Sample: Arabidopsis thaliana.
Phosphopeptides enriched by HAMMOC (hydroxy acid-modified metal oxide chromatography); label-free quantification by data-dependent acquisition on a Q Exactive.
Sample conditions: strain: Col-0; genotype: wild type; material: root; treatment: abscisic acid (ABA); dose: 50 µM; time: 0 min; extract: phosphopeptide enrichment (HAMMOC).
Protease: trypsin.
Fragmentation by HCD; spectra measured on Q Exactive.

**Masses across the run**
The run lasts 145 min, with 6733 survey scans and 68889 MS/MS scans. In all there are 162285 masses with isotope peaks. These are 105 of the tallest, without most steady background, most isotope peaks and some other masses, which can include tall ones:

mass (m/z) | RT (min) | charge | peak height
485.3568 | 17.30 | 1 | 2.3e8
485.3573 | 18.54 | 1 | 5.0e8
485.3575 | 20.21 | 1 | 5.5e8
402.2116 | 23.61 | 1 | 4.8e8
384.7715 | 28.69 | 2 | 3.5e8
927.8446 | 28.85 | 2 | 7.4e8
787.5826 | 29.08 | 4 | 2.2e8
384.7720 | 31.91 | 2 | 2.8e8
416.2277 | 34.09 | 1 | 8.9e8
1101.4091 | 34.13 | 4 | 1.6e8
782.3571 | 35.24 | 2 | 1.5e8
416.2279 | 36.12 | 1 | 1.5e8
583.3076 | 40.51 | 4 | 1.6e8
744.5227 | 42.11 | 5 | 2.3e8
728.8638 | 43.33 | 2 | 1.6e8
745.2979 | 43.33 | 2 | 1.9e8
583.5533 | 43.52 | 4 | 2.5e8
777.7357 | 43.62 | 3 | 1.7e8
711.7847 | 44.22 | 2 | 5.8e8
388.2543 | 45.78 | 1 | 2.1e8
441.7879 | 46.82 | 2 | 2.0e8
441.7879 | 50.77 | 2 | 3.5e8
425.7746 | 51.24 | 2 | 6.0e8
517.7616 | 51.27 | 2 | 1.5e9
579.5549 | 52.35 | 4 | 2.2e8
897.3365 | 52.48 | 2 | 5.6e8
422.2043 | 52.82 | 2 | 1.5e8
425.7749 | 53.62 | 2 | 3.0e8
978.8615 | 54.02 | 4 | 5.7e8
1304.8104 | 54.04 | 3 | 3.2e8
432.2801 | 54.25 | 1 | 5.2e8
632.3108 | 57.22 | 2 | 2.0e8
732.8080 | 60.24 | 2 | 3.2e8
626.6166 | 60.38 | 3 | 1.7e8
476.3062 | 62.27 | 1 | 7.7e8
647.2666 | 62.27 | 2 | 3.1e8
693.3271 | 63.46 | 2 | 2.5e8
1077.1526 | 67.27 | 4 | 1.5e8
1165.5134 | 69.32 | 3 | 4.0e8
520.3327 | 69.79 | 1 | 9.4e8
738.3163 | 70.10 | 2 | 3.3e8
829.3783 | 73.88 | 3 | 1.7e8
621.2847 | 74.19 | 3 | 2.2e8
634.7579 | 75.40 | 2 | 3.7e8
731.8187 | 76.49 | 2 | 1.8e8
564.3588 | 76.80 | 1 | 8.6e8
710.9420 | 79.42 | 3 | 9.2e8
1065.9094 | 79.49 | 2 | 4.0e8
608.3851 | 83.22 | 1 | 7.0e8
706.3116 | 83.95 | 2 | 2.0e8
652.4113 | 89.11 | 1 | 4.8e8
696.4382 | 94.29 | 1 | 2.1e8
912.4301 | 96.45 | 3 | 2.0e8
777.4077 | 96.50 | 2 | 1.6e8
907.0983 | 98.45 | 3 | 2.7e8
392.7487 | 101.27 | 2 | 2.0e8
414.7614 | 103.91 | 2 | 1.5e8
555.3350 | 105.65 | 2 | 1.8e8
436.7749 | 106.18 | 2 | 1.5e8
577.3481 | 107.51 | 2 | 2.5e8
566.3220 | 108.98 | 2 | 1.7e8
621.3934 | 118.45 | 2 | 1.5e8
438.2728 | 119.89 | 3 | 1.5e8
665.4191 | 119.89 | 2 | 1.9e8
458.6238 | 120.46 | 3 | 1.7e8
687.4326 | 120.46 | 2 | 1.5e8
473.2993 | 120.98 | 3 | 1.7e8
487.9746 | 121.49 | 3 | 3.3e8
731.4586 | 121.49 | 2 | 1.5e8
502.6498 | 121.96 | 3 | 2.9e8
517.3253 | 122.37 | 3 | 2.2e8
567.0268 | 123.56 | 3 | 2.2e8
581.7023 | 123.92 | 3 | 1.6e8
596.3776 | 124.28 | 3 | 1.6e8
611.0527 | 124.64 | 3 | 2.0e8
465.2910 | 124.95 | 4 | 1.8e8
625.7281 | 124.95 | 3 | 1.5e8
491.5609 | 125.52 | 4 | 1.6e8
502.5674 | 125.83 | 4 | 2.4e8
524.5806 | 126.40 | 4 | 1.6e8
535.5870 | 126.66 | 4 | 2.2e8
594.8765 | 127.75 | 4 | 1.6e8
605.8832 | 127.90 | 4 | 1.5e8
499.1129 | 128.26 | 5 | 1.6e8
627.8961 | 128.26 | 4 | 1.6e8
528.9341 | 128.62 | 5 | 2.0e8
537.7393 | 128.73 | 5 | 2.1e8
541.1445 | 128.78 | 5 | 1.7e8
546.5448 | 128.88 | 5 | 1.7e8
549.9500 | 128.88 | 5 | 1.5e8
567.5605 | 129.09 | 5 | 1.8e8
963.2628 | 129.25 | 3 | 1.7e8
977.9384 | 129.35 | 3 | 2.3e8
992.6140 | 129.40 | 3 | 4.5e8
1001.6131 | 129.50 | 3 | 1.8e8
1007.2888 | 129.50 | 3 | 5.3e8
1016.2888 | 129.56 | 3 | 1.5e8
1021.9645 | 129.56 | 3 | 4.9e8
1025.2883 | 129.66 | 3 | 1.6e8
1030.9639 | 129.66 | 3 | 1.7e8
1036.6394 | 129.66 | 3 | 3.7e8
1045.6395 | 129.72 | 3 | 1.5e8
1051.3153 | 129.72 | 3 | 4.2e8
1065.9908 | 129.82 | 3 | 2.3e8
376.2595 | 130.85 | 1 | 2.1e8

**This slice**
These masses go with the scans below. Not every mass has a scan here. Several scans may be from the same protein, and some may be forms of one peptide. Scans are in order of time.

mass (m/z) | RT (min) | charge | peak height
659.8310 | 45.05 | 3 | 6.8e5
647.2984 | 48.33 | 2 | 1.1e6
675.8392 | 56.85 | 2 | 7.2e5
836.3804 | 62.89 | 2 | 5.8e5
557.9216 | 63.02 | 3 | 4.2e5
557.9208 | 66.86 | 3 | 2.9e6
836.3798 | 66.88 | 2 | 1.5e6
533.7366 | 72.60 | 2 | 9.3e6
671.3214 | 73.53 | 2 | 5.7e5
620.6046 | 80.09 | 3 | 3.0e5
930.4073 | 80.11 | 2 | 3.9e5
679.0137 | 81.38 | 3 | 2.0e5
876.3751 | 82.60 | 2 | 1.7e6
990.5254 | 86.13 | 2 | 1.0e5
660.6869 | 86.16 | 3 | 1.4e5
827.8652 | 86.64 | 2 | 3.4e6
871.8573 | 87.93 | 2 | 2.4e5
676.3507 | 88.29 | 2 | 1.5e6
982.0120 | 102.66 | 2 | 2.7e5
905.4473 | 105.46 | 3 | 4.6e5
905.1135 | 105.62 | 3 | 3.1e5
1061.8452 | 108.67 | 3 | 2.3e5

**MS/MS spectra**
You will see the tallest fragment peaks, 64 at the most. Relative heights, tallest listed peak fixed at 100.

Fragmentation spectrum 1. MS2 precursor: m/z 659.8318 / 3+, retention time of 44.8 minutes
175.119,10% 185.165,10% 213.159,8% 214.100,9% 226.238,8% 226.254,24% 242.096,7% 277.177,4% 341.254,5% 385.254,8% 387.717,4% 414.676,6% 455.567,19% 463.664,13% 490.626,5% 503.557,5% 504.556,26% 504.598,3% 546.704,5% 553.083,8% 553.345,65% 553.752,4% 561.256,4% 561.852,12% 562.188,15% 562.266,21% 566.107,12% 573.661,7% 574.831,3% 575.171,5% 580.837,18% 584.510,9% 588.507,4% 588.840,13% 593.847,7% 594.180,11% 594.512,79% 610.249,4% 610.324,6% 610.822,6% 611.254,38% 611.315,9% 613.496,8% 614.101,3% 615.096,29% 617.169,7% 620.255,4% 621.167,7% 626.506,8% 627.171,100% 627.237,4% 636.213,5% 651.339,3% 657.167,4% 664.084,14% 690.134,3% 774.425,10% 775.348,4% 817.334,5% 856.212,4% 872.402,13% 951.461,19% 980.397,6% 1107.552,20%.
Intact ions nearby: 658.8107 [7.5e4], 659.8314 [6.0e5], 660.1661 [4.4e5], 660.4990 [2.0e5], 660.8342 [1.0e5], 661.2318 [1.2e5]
Candidate: no reliable match

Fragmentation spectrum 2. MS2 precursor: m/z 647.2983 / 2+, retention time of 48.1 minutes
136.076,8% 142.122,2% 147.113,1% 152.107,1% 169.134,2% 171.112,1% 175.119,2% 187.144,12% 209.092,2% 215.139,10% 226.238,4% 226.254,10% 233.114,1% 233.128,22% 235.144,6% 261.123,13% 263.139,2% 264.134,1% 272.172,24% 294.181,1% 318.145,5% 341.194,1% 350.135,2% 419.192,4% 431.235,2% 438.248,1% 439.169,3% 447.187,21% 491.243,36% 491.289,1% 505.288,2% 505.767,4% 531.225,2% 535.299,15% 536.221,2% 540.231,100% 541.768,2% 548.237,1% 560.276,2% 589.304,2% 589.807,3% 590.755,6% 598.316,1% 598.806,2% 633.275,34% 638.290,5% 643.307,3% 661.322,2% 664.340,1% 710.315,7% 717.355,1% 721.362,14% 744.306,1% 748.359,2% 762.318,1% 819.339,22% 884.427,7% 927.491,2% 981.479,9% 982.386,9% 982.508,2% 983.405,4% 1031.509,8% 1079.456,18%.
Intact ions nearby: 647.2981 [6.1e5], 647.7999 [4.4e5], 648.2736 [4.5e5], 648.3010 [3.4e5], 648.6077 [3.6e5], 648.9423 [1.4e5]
Candidate: LTPYGEPPS(+79.97)PR (prob. 99%)
From: Serine/threonine-protein phosphatase BSL3 (BSL3, Q9SHS7)
Marked peaks: y9++ (540.231) | y9-H3PO4++ (491.243) | y5 (633.275) | y2 (272.172) | y7 (819.339) | internal PY-CO (233.128) | internal PYGE (447.187) | y9 (1079.456) | y5-H3PO4 (535.299) | y7-H3PO4 (721.362) | internal PY (261.123) | a2 (187.144) | b2 (215.139) | y9-H3PO4 (981.479) | imm. Y (136.076) | y8-H3PO4 (884.427) | y10++ (590.755) | parent-H2O++ (638.290) | internal PYG (318.145) | internal TPYG (419.192) | y3 (439.169) | b6-H2O (643.307) | b6 (661.322) | y1 (175.119) | y4 (536.221) | internal YGE (350.135) | y9-H2O++ (531.225) | y10-H3PO4++ (541.768) | y3-H3PO4 (341.194) | y6-H2O (744.306) | y4-H3PO4 (438.248) | b3-H2O (294.181) | y6 (762.318) | y6-H3PO4 (664.340)

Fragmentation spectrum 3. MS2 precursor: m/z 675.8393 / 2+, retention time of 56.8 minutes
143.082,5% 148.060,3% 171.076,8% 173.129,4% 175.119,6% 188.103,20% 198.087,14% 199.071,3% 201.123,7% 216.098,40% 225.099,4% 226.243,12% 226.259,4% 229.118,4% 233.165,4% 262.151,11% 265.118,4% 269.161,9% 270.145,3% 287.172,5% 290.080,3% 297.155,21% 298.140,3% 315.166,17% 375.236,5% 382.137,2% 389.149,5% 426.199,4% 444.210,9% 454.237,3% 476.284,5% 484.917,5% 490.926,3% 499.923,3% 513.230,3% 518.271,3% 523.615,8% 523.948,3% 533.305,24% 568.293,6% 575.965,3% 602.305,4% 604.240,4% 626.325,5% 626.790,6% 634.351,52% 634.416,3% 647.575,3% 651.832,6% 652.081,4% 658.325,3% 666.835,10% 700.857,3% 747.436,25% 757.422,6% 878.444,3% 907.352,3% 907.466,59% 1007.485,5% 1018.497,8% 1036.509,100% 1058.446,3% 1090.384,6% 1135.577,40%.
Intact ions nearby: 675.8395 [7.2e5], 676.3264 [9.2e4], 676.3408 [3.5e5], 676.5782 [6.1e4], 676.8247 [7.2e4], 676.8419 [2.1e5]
Candidate: NTVEC(+57.02)ITGTISR (prob. 99%)
From: Ketol-acid reductoisomerase, chloroplastic (At3g58610, Q05758)
Marked peaks: y9 (1036.509) | y8 (907.466) | y6 (634.351) | y10 (1135.577) | b2 (216.098) | y7 (747.436) | y5 (533.305) | b3-H2O (297.155) | a2 (188.103) | b3 (315.166) | b2-H2O (198.087) | y2 (262.151) | parent-H2O++ (666.835) | b4 (444.210) | y9-H2O (1018.497) | internal TV (201.123) | y10++ (568.293) | y1 (175.119) | a3 (287.172) | internal VEC(+57.02) (389.149) | y4 (476.284) | y3 (375.236) | internal VE (229.118) | b5 (604.240) | b4-H2O (426.199) | internal TV-CO (173.129) | b3-NH3 (298.140) | internal EC(+57.02) (290.080) | y8++ (454.237) | b2-NH3 (199.071)

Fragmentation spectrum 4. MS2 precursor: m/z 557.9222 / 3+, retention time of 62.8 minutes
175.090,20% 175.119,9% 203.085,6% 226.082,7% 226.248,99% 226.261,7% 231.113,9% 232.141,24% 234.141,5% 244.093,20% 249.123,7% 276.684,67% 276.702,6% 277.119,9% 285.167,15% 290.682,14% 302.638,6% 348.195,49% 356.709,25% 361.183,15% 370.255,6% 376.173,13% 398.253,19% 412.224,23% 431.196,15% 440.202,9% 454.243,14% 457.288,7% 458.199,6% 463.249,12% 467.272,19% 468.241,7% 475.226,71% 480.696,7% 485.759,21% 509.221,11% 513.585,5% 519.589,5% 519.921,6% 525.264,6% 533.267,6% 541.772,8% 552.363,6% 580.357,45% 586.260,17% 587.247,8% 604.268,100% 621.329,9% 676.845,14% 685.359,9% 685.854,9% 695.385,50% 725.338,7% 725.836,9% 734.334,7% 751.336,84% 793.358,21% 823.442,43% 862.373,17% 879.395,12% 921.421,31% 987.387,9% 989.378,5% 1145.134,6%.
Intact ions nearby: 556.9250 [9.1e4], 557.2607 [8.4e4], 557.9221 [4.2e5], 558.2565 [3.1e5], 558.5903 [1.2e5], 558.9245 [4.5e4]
Candidate: RQLS(+79.97)IDQFENEGR (prob. 99%)
From: Serine/threonine-protein phosphatase BSL3 (BSL3, Q9SHS7) (or a close relative)
Marked peaks: y5 (604.268) | y6 (751.336) | y4 (475.226) | b6-H3PO4 (695.385) | b6-H3PO4++ (348.195) | b5-H3PO4 (580.357) | b7-H3PO4 (823.442) | b7 (921.421) | y2 (232.141) | b7-H3PO4++ (412.224) | b6 (793.358) | b8-H3PO4++ (485.759) | internal DQ (244.093) | b4-H3PO4 (467.272) | b3 (398.253) | y7-NH3 (862.373) | y5-H2O (586.260) | y3 (361.183) | y7-H2O++ (431.196) | b2 (285.167) | b5-H3PO4++ (290.682) | y6++ (376.173) | y7 (879.395) | y1 (175.119) | internal FE (277.119) | y7++ (440.202) | y5-NH3 (587.247) | internal FE-CO (249.123) | parent-H3PO4+++ (525.264) | y4-NH3 (458.199) | a3 (370.255) | y5++ (302.638) | b4-H3PO4++ (234.141)

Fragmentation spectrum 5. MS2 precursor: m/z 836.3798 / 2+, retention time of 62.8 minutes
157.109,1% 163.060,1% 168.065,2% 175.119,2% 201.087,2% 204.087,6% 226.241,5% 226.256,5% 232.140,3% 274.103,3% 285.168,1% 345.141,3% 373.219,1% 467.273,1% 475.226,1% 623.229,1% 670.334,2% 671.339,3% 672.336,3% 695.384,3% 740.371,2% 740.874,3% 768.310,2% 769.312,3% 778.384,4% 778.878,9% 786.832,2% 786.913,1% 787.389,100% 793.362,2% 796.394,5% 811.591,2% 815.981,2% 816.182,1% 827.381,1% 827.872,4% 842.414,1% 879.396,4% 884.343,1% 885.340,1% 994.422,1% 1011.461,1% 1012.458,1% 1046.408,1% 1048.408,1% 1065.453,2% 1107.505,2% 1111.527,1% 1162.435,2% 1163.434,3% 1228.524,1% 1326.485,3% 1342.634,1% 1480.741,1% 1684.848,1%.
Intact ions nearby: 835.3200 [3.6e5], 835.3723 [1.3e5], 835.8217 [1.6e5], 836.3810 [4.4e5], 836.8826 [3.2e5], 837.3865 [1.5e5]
The same neutral mass as scan 4, at another charge and at about the same time. Shared peaks include that scan's b2, b6, y1, y2, y4 and y7.
Candidate: RQLS(+79.97)IDQFENEGR (prob. 90%)
From: Serine/threonine-protein phosphatase BSL3 (BSL3, Q9SHS7) (or a close relative)
Marked peaks: parent-H3PO4++ (787.389) | y7 (879.396) | parent-NH3++ (827.872) | b6-H3PO4 (695.384) | y2 (232.140) | y1 (175.119) | y9 (1107.505) | b6 (793.362) | parent-H2O++ (827.381) | b4-H3PO4 (467.273) | b2 (285.168) | y8 (994.422) | y4 (475.226) | y1-H2O (157.109) | b11-H3PO4 (1342.634)

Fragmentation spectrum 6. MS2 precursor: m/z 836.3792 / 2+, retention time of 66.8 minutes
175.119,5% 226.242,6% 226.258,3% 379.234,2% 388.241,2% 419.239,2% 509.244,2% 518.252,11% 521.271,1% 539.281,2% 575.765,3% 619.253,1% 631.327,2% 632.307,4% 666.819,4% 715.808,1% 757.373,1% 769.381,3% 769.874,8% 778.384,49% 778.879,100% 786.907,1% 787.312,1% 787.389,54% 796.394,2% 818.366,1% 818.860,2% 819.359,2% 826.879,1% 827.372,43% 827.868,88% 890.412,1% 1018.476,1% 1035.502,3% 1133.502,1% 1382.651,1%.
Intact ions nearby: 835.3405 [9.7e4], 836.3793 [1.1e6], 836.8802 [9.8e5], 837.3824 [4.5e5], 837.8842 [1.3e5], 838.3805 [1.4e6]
Candidate: QLS(+79.97)IDQFENEGRR (prob. 99%)
From: Serine/threonine-protein phosphatase BSL3 (BSL3, Q9SHS7) (or a close relative)
Marked peaks: parent-NH3++ (827.868) | parent-H3PO4++ (787.389) | parent-H2O++ (827.372) | y8++ (518.252) | y1 (175.119) | y10++ (632.307) | y11-H3PO4++ (666.819) | y9++ (575.765) | y8 (1035.502) | y3 (388.241) | y5 (631.327) | y8-H2O++ (509.244) | b5-H3PO4 (539.281) | y11++ (715.808) | y9-NH3 (1133.502) | b5-H2O (619.253) | y8-NH3 (1018.476) | y7-NH3 (890.412)

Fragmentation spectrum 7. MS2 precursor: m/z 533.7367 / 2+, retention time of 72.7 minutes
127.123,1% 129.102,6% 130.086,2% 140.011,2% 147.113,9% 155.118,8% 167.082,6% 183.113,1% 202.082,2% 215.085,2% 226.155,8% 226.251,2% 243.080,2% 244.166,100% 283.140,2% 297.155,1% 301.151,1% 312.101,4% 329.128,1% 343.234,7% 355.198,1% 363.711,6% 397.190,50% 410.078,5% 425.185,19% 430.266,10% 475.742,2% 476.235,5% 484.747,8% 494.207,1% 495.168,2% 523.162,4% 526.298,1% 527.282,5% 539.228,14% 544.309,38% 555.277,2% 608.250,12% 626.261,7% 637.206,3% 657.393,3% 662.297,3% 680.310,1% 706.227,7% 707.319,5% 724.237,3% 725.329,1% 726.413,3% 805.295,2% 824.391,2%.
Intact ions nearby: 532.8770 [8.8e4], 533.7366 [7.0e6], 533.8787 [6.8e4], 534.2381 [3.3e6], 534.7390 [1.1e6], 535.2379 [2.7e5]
Candidate: (-17.03)-QMS(+79.97)INSVPK (prob. 99%)
From: Serine/threonine-protein phosphatase BSL3 (BSL3, Q9SHS7) (or a close relative)
Marked peaks: y2 (244.166) | y5 (544.309) | b4-H3PO4 (425.185) | b5-H3PO4 (539.228) | y4 (430.266) | y1 (147.113) | y2-H2O (226.155) | parent-H3PO4++ (484.747) | y3 (343.234) | b6-H2O (706.227) | b6-H3PO4 (626.261) | y7-H3PO4++ (363.711) | y1-H2O (129.102) | b3 (410.078) | y5-NH3 (527.282) | b3-H3PO4 (312.101) | b4 (523.162) | b6 (724.237) | b5 (637.206) | y6 (657.393) | y7-H3PO4 (726.413) | internal NS (202.082) | b7-H2O (805.295) | a2 (215.085) | y1-NH3 (130.086) | b2 (243.080) | a4 (495.168) | internal NSV-H2O (283.140) | y7 (824.391) | internal NSV (301.151) | y5-H2O (526.298) | b7-H3PO4 (725.329)

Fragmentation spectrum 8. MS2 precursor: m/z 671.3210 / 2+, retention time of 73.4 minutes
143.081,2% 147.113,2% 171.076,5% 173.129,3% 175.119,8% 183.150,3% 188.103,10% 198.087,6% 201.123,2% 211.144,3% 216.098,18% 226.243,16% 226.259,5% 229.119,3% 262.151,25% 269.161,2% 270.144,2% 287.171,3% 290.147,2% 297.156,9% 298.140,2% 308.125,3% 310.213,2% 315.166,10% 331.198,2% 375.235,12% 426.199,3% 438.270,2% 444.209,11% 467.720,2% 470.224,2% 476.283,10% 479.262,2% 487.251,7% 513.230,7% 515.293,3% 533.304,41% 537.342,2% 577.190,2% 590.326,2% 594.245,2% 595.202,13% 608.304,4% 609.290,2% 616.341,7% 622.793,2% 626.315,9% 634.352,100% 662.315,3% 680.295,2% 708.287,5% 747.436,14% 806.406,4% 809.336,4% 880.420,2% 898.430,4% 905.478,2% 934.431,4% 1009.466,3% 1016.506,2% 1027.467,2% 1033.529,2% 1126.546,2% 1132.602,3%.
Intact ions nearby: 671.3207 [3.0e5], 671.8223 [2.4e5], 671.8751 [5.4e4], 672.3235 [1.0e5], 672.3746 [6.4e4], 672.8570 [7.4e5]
Compared with scan 3, the neutral mass is about 9.04 Da lighter. Shared peaks include that scan's b4, y1, y2, y3, y4, y5, y6 and y7. Shifted by that mass: that scan's b5 to 595.202, y8 to 898.430, y9 to 1027.467, y10 to 1126.546.
Candidate: NTVEC(+47.98)ITGTISR (prob. 90%)
From: Ketol-acid reductoisomerase, chloroplastic (At3g58610, Q05758)
Marked peaks: y6 (634.352) | y5 (533.304) | y2 (262.151) | b2 (216.098) | y7 (747.436) | b5 (595.202) | y3 (375.235) | b4 (444.209) | a2 (188.103) | y4 (476.283) | b3 (315.166) | b3-H2O (297.156) | y1 (175.119) | y6-H2O (616.341) | b2-H2O (198.087) | b6 (708.287) | y8 (898.430) | b7 (809.336) | internal TV-CO (173.129) | y9-H2O (1009.466) | internal VE (229.119) | b4-H2O (426.199) | y5-H2O (515.293) | a3 (287.171) | parent-H2O++ (662.315) | internal TV (201.123) | a6 (680.295) | y9 (1027.467) | y10 (1126.546) | y8-H2O (880.420) | b5-H2O (577.190) | b3-NH3 (298.140)

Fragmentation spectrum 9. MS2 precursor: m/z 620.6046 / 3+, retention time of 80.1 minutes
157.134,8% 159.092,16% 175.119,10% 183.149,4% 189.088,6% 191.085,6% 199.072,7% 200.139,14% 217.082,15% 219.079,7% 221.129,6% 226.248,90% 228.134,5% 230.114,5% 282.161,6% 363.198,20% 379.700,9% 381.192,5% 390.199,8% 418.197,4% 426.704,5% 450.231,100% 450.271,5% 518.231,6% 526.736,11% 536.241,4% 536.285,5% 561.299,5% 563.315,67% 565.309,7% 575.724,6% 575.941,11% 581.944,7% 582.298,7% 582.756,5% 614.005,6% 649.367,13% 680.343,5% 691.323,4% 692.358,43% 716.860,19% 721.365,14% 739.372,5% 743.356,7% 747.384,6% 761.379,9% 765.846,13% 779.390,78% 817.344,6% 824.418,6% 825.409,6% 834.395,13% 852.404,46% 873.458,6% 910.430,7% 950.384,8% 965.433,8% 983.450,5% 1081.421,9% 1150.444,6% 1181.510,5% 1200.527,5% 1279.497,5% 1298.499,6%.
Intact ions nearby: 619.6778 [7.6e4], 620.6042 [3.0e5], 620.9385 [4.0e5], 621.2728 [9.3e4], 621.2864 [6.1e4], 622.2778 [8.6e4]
Candidate: NLLHSS(+79.97)SMMSEISSTR (prob. 60%); else NLLHSSS(+79.97)MMSEISSTR (prob. 35%); else NLLHS(+79.97)SSMMSEISSTR (prob. 5%)
From: hypothetical protein (AT9943_LOCUS11505, A0A7G2EP09)
Marked peaks under the best match: y4 (450.231) | y7 (779.390) | y5 (563.315) | b8-H3PO4 (852.404) | y6 (692.358) | y3 (363.198) | internal SE (217.082) | a2 (200.139) | b7-H3PO4 (721.365) | y1 (175.119) | b9 (1081.421) | y7-H2O (761.379) | b8 (950.384) | y7++ (390.199) | y8 (910.430) | internal SE-H2O (199.072) | b5 (565.309) | internal SM (219.079) | internal SM-CO (191.085) | y5++ (282.161) | b10-H2O++ (575.724) | internal ST (189.088) | b10-H2O (1150.444) | b8-H3PO4++ (426.704) | y7-H2O++ (381.192) | b2 (228.134) | b9-H3PO4 (983.450)

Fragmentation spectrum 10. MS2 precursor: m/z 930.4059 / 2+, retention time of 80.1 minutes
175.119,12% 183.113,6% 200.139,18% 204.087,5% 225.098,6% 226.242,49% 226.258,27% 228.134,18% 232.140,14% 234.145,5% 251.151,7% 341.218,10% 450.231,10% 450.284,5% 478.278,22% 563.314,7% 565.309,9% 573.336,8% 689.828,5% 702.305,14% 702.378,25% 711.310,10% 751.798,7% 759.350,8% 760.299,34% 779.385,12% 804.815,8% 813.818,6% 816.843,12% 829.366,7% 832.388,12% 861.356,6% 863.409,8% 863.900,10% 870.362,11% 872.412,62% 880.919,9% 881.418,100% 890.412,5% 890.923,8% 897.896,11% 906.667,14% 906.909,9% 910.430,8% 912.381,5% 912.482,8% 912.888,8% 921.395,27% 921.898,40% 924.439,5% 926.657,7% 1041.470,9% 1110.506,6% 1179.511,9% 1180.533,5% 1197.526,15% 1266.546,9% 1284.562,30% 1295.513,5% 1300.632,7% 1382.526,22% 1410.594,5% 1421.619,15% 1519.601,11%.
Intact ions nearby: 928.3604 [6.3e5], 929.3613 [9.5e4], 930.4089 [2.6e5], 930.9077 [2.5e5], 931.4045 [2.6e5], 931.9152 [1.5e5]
Candidate: NLLHSSS(+79.97)MMSEISSTR (prob. 85%); else NLLHSS(+79.97)SMMSEISSTR (prob. 15%)
From: hypothetical protein (AT9943_LOCUS11505, A0A7G2EP09)
Marked peaks under the best match: parent-H3PO4++ (881.418) | parent-NH3++ (921.898) | y13++ (760.299) | y12-H3PO4 (1284.562) | parent-H2O++ (921.395) | y12 (1382.526) | b4 (478.278) | b2 (228.134) | a2 (200.139) | y13-H3PO4 (1421.619) | y11-H3PO4 (1197.526) | y14++ (816.843) | y7 (779.385) | y1 (175.119) | y13 (1519.601) | y4 (450.231) | b3 (341.218) | y13-H3PO4++ (711.310) | b5 (565.309) | y9 (1041.470) | y8 (910.430) | internal LH (251.151) | y5 (563.314) | internal HS (225.098) | a4 (450.284)

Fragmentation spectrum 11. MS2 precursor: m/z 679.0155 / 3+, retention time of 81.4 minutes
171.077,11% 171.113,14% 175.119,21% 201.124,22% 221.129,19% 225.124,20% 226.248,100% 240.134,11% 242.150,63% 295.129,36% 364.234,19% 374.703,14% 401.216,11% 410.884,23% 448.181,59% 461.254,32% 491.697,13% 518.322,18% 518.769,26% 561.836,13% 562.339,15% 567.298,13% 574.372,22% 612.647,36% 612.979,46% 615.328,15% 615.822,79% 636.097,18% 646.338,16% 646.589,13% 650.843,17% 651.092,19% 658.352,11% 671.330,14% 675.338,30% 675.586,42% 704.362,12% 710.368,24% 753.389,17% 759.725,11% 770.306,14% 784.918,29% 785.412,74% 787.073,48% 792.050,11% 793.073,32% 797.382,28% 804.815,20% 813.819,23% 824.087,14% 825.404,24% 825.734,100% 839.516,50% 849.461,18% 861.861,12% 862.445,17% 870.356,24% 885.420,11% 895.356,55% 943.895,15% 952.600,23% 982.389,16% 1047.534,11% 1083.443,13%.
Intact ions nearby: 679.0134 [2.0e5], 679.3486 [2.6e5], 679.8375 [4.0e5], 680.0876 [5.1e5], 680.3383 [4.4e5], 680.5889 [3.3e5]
Candidate: LIHPLPPAITSPETS(+79.97)PER (prob. 75%); else LIHPLPPAITSPET(+79.97)SPER (prob. 10%)
From: Serine/threonine-protein phosphatase BSL3 (BSL3, Q9SHS7)
Marked peaks under the best match: y7++ (448.181) | y7 (895.356) | b8 (839.516) | y7-H3PO4 (797.382) | b9 (952.600) | b5 (574.372) | y1 (175.119) | b3 (364.234) | b10-H2O++ (518.322) | y8 (982.389) | b11-H2O++ isotope (562.339) | y8++ (491.697) | y9 (1083.443) | b11-H2O++ (561.836) | y3 (401.216)

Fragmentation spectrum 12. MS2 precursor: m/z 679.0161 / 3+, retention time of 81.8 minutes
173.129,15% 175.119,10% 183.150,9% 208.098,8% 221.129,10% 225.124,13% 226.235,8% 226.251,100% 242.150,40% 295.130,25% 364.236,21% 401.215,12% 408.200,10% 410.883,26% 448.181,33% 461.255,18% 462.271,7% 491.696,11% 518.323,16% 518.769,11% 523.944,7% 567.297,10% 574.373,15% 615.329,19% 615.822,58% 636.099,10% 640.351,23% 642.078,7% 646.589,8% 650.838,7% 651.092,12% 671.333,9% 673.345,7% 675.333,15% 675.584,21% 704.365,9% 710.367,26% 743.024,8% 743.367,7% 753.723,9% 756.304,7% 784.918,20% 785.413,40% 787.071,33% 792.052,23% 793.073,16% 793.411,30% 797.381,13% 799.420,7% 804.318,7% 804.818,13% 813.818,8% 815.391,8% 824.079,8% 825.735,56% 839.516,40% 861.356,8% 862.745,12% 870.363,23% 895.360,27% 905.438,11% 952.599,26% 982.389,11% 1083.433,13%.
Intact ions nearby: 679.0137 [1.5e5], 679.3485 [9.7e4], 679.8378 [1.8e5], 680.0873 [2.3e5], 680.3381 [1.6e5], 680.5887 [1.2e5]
Candidate: LIHPLPPAITSPETS(+79.97)PER (prob. 70%); else LIHPLPPAITSPET(+79.97)SPER (prob. 10%); else LIHPLPPAITS(+79.97)PETSPER (prob. 5%)
From: Serine/threonine-protein phosphatase BSL3 (BSL3, Q9SHS7)
Marked peaks under the best match: b8 (839.516) | y7++ (448.181) | y7 (895.360) | b9 (952.599) | b3 (364.236) | b10-H2O++ (518.323) | b5 (574.373) | y7-H3PO4 (797.381) | y9 (1083.433) | y3 (401.215) | y8++ (491.696) | y8 (982.389) | y1 (175.119) | parent-NH3+++ (673.345)

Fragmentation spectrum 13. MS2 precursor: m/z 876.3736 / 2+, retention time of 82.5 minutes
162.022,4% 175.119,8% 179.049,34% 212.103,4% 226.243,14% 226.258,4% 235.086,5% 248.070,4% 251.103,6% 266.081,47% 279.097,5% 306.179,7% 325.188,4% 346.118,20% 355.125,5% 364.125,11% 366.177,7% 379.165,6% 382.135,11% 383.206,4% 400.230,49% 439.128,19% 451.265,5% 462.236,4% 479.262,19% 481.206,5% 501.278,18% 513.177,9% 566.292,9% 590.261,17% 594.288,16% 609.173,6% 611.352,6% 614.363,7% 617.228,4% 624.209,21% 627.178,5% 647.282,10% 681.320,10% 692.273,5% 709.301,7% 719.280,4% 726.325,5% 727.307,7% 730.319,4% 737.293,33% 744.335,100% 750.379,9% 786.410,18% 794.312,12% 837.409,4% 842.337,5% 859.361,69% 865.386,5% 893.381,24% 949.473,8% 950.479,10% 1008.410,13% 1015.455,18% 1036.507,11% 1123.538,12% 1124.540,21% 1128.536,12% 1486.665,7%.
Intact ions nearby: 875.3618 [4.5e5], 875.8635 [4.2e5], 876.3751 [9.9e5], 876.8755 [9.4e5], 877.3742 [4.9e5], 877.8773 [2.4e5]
Candidate: DYC(+57.02)GQLGVDPGPNLSC(+57.02) (prob. 99%)
From: Endochitinase At2g43590 (At2g43590, O24658)
Marked peaks: y7 (744.335) | y8 (859.361) | y2 (266.081) | y1 (179.049) | b6 (737.293) | b8 (893.381) | b5 (624.209) | internal C(+57.02)GQ (346.118) | internal PGPNL (479.262) | b3 (439.128) | y10 (1015.455) | y5 (590.261) | b9 (1008.410) | y11 (1128.536) | b7 (794.312) | y6 (647.282) | internal PGPNLS (566.292) | b14 (1486.665) | y7-NH3 (727.307) | a6 (709.301) | internal PGPN (366.177) | y3 (379.165) | a2 (251.103) | y8-NH3 (842.337) | a8 (865.386) | b2 (279.097) | y7-H2O (726.325) | internal PN (212.103) | internal PNL (325.188) | b6-H2O (719.280) | y2-H2O (248.070)

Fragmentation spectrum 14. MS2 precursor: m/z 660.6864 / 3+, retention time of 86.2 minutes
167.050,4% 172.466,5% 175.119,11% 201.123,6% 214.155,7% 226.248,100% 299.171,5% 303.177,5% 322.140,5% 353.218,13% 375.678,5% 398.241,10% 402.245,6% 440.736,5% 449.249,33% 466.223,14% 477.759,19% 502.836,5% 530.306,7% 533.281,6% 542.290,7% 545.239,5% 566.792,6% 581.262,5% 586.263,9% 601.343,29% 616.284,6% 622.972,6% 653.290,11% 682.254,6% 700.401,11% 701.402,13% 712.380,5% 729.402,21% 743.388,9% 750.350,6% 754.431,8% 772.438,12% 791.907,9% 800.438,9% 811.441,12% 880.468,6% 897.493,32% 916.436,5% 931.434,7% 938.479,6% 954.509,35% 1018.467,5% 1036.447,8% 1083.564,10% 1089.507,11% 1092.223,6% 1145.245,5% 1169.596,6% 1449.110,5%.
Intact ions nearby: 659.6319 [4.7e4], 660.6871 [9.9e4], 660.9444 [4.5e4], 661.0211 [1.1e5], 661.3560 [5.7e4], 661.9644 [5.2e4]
Candidate: QIGVIGWGSQGPAQAQNLR (prob. 99%)
From: Ketol-acid reductoisomerase, chloroplastic (At3g58610, Q05758)
Marked peaks: y9 (954.509) | y8++ (449.249) | y8 (897.493) | y5 (601.343) | y6 (729.402) | y9++ (477.759) | b8 (811.441) | y1 (175.119) | b4 (398.241) | b11 (1083.564) | y15++ (791.907) | y7 (800.438) | b7 (754.431) | a2 (214.155) | y4 (530.306) | y10-NH3++ (533.281) | y3 (402.245) | b9-H2O (880.468) | y11 (1169.596) | y6-NH3 (712.380) | y8-NH3++ (440.736) | b3 (299.171)

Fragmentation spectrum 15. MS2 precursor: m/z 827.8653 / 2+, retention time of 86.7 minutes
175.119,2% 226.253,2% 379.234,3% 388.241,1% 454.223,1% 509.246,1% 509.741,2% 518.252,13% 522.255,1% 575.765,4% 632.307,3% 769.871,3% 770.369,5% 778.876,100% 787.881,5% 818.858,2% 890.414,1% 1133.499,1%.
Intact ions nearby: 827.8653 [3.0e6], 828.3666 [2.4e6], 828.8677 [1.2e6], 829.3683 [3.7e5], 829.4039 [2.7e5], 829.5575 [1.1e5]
Compared with scan 6, the neutral mass is about 17.03 Da lighter. The peaks in common include that scan's y1, y3, y8++, y9++ and y10++.
Candidate: (-17.03)-QLS(+79.97)IDQFENEGRR (prob. 99%)
From: Serine/threonine-protein phosphatase BSL3 (BSL3, Q9SHS7) (or a close relative)
Marked peaks: parent-H3PO4++ (778.876) | y8++ (518.252) | y9++ (575.765) | y10++ (632.307) | y1 (175.119) | y8-NH3++ (509.741) | parent-H2O++ (818.858) | y3 (388.241) | y8-H2O++ (509.246) | y9-NH3 (1133.499) | y7-NH3 (890.414) | b5-H3PO4 (522.255) | y7++ (454.223)

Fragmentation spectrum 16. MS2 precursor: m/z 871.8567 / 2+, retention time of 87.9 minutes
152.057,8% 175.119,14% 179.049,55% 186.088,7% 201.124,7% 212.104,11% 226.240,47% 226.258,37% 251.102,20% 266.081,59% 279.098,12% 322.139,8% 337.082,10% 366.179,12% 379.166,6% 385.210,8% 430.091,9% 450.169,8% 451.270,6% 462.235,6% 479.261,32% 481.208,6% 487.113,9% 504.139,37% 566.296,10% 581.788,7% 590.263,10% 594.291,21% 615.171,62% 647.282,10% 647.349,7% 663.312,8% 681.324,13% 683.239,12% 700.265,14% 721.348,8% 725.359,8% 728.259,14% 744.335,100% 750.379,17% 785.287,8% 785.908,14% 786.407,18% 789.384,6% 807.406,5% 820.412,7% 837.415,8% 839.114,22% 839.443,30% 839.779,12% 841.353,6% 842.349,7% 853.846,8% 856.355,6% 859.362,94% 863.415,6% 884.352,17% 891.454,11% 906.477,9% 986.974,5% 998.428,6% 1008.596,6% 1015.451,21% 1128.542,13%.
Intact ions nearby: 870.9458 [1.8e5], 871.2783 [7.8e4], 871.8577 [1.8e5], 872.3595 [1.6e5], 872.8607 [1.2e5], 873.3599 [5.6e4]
Relative to scan 13, the neutral mass is about 9.03 Da lighter. Shared peaks include scan 13's y2, y3, y5, y6, y7, y8, y10 and y11. Moved by the same mass: scan 13's b3 to 430.091, b5 to 615.171, b6 to 728.259, b7 to 785.287, b8 to 884.352.
Candidate: DYC(+47.98)GQLGVDPGPNLSC(+57.02) (prob. 90%)
From: Endochitinase At2g43590 (At2g43590, O24658)
Marked peaks: y7 (744.335) | y8 (859.362) | b5 (615.171) | y2 (266.081) | y1 (179.049) | internal PGPNL (479.261) | y10 (1015.451) | a2 (251.102) | b8 (884.352) | b6 (728.259) | a6 (700.265) | y11 (1128.542) | b2 (279.098) | internal PGPN (366.179) | internal PN (212.104) | internal PGPNLS (566.296) | y5 (590.263) | internal C(+47.98)GQ (337.082) | y6 (647.282) | b3 (430.091) | b4 (487.113) | b7 (785.287) | internal LGVD (385.210) | internal C(+47.98)GQL (450.169) | internal LS (201.124) | internal GQ (186.088) | y8-H2O (841.353) | y3 (379.166) | y10-NH3 (998.428) | a8 (856.355)

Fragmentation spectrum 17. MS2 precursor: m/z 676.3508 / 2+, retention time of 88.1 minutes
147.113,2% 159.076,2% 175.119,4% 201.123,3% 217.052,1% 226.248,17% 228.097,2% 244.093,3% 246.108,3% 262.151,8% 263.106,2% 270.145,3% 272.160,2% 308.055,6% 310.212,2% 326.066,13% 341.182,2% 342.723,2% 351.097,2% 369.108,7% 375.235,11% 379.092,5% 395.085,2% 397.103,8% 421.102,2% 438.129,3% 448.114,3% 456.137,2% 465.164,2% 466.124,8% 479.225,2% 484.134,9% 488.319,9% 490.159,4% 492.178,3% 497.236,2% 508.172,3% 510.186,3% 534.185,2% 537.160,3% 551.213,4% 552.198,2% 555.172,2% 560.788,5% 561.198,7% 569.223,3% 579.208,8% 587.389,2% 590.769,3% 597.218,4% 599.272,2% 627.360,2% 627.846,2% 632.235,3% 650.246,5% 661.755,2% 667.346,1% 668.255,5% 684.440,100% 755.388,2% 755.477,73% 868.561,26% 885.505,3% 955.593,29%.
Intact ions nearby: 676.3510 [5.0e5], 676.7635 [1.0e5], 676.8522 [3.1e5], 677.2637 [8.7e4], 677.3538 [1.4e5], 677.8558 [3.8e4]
Candidate: unidentified

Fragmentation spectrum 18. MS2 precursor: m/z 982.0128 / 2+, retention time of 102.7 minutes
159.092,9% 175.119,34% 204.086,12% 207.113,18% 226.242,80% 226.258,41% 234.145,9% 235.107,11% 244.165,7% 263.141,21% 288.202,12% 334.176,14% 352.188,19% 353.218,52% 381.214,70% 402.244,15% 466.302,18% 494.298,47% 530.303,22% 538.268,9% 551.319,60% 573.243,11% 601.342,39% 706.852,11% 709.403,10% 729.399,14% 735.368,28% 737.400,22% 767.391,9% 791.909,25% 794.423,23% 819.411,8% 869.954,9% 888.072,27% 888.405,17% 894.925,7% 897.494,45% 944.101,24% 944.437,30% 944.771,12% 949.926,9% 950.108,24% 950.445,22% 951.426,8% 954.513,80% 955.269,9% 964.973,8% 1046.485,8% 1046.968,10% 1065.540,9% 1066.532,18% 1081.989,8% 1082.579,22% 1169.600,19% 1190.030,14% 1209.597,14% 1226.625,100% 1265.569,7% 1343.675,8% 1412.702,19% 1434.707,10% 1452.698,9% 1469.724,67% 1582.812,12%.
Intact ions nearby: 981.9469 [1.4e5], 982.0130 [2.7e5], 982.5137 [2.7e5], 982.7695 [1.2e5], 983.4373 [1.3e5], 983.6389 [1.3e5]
Relative to scan 14, this peptide measures about 17.03 Da lighter. The peaks in common include that scan's y3, y4, y5, y6, y8, y9, y11 and y15++. Shifted by that mass: that scan's b4 to 381.214, b7 to 737.400, b8 to 794.423, b11 to 1066.532.
Candidate: (-17.03)-QIGVIGWGSQGPAQAQNLR (prob. 99%)
From: Ketol-acid reductoisomerase, chloroplastic (At3g58610, Q05758)
Marked peaks: y12 (1226.625) | y9 (954.513) | b4 (381.214) | y14 (1469.724) | b6 (551.319) | a4 (353.218) | b5 (494.298) | y8 (897.494) | y5 (601.342) | y1 (175.119) | y14++ (735.368) | y15++ (791.909) | b8 (794.423) | y4 (530.303) | b7 (737.400) | y10 (1082.579) | y11 (1169.600) | y13 (1412.702) | b11 (1066.532) | a5 (466.302) | b2-H2O (207.113) | y3 (402.244) | y12-NH3 (1209.597) | y6 (729.399) | y2 (288.202) | y15 (1582.812) | y13++ (706.852) | a7 (709.403) | y17++ (869.954) | y14-NH3 (1452.698) | y10-NH3 (1065.540) | imm. W (159.092)

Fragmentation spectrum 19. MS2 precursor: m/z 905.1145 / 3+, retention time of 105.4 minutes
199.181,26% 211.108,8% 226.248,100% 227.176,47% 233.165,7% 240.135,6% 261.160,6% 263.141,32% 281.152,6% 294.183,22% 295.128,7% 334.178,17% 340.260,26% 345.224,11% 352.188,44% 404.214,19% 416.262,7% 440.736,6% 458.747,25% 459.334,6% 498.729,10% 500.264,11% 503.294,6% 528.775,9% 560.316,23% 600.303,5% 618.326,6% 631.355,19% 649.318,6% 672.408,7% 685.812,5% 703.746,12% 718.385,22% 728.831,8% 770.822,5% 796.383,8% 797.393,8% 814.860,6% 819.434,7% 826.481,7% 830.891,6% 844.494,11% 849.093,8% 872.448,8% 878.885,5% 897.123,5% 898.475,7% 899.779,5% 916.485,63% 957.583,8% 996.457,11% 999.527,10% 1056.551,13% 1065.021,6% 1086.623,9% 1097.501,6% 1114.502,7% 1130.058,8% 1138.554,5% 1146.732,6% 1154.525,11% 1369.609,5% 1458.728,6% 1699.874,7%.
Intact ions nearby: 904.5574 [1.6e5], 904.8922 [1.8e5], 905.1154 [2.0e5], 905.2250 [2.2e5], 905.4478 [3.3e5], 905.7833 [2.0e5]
Candidate: LILFGGATALEGNSGGTGT(+79.97)PTSAGSAGIR (prob. 99%)
From: Serine/threonine-protein phosphatase BSL3 (BSL3, Q9SHS7)
Marked peaks: y10 (916.485) | b2 (227.176) | a2 (199.181) | b3 (340.260) | y10++ (458.747) | y6 (560.316) | y8 (718.385) | y7 (631.355) | y12-H3PO4 (1056.551) | y11-H3PO4++ (500.264) | y12 (1154.525) | y3 (345.224) | b9 (844.494) | y11-H3PO4 (999.527) | b11 (1086.623) | y12-H3PO4++ (528.775) | b10 (957.583) | y16++ (728.831) | parent-H3PO4+++ (872.448) | b19-H3PO4 (1699.874) | b9-H2O (826.481) | y4 (416.262) | y9 (819.434) | b7 (672.408) | internal LF-CO (233.165) | y10-H2O (898.475) | y5 (503.294) | internal LF (261.160) | y11 (1097.501) | y25-H3PO4++ (1065.021) | y19++ (878.885) | y15 (1369.609) | y26-H3PO4++ (1138.554)

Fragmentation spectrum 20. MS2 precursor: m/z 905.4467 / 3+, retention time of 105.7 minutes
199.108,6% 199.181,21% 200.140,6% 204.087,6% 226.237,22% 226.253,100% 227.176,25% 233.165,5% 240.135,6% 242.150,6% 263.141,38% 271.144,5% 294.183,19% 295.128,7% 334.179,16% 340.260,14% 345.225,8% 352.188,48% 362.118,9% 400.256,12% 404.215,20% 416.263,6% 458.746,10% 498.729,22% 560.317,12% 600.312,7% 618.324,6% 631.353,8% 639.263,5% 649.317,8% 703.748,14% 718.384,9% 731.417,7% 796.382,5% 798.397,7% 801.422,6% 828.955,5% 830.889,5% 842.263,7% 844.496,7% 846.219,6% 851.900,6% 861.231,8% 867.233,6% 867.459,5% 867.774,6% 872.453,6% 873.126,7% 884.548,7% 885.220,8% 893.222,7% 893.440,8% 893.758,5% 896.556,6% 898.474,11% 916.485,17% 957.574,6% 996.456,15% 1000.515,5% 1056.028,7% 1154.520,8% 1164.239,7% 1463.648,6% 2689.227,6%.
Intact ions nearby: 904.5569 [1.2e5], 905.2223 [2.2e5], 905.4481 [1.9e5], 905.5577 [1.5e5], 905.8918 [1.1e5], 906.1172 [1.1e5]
Candidate: LILFGGATALEGNSGGTGTPT(+79.97)SAGSAGIR isolated at M+1 (prob. 40%); else LILFGGATALEGNSGGTGT(+79.97)PTSAGSAGIR isolated at M+1 (prob. 40%)
From: Serine/threonine-protein phosphatase BSL3 (BSL3, Q9SHS7), if the peptide is right
Marked peaks under the best match: b2 (227.176) | y10++ (498.729) | a2 (199.181) | y10 (996.456) | b3 (340.260) | y6 (560.317) | y10-H3PO4 (898.474) | y8 (718.384) | y12 (1154.520) | y7 (631.353) | y3 (345.225) | b9 (844.496) | y4 (416.263) | internal AGI (242.150) | parent-H3PO4+++ (872.453) | b10 (957.574) | y9-H3PO4 (801.422)

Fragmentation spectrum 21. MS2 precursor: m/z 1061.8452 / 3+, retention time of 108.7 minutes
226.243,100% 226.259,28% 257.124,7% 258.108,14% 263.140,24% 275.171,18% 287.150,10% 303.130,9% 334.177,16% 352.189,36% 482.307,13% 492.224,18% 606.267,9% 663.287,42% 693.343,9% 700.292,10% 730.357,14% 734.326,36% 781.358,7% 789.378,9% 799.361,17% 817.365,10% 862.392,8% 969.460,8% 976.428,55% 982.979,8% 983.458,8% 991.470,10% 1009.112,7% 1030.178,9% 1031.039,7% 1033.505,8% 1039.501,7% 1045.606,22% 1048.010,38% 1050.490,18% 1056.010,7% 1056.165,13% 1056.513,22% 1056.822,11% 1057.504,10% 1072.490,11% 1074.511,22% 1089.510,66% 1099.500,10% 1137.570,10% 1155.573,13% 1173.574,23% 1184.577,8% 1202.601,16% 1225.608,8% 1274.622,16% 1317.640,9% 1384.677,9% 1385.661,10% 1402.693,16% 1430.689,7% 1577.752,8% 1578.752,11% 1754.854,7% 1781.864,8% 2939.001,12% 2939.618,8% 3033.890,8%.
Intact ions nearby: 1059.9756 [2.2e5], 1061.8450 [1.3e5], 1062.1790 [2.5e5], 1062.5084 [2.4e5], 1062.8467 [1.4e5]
Candidate: GSGTP(+15.99)TGGSVGSIVTQGFFNNIINQAGNGC(+57.02)AGK (prob. 70%)
From: Endochitinase At2g43590 (At2g43590, O24658), if the peptide is right
Marked peaks: y11 (1089.510) | y10 (976.428) | y7 (663.287) | y8 (734.326) | b14 (1173.574) | b13 (1074.511) | y5 (492.224) | y3 (275.171) | b10-H2O (799.361) | y12 (1202.601) | b16 (1402.693) | b15 (1274.622) | parent-NH3+++ (1056.165) | y22++ (1155.573) | y11-NH3 (1072.490) | y15 isotope (1578.752) | b10 (817.365) | b16-NH3 (1385.661) | b9-H2O (700.292) | y15++ (789.378) | y6 (606.267) | y28++ (1384.677) | b4 (303.130) | y17 (1781.864) | y15 (1577.752) | y9 (862.392) | y14 (1430.689) | internal QAG (257.124)

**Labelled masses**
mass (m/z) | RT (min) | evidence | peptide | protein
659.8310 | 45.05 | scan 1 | not assigned | -
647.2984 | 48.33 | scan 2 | LTPYGEPPS(+79.97)PR | BSL3
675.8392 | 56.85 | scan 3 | NTVEC(+57.02)ITGTISR | At3g58610
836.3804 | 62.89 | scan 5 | RQLS(+79.97)IDQFENEGR | BSL3 (or a close relative)
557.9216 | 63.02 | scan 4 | RQLS(+79.97)IDQFENEGR | BSL3 (or a close relative)
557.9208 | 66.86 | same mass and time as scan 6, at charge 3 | QLS(+79.97)IDQFENEGRR | BSL3 (or a close relative)
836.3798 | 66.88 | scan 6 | QLS(+79.97)IDQFENEGRR | BSL3 (or a close relative)
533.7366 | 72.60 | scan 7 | (-17.03)-QMS(+79.97)INSVPK | BSL3 (or a close relative)
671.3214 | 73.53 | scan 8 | NTVEC(+47.98)ITGTISR | At3g58610
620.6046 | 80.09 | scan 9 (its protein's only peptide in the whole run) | NLLHSS(+79.97)SMMSEISSTR (site uncertain) | hypothetical protein (A0A7G2EP09) (rests on one peptide)
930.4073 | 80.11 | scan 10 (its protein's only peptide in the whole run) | NLLHSSS(+79.97)MMSEISSTR (site uncertain) | hypothetical protein (A0A7G2EP09) (rests on one peptide)
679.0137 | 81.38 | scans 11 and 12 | LIHPLPPAITSPETS(+79.97)PER (site uncertain) | BSL3
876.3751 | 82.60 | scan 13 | DYC(+57.02)GQLGVDPGPNLSC(+57.02) | At2g43590
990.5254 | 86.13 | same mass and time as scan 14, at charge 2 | QIGVIGWGSQGPAQAQNLR | At3g58610
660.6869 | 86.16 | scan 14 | QIGVIGWGSQGPAQAQNLR | At3g58610
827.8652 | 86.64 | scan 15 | (-17.03)-QLS(+79.97)IDQFENEGRR | BSL3 (or a close relative)
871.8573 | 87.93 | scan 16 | DYC(+47.98)GQLGVDPGPNLSC(+57.02) | At2g43590
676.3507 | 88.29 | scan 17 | not assigned | -
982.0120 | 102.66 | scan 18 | (-17.03)-QIGVIGWGSQGPAQAQNLR | At3g58610
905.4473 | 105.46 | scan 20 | LILFGGATALEGNSGGTGTPT(+79.97)SAGSAGIR isolated at M+1 (only a guess) | BSL3, if the peptide is right
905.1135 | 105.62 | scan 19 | LILFGGATALEGNSGGTGT(+79.97)PTSAGSAGIR | BSL3
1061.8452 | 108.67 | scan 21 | GSGTP(+15.99)TGGSVGSIVTQGFFNNIINQAGNGC(+57.02)AGK (uncertain) | At2g43590, if the peptide is right

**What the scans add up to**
- Scans 2, 4, 5, 6, 7, 11, 12, 15 and 19: 6 peptides of Serine/threonine-protein phosphatase BSL3 (BSL3, Q9SHS7). These scans cover residues 118-146, 167-177, 613-626, 645-653 and 954-971 of its 1006 residues. 3 of the peptides could also come from a close relative. Scan 20 may belong here too.
- Scans 3, 8, 14 and 18: 2 peptides of Ketol-acid reductoisomerase, chloroplastic (At3g58610, Q05758). These scans cover residues 121-139 and 345-356 of its 591 residues.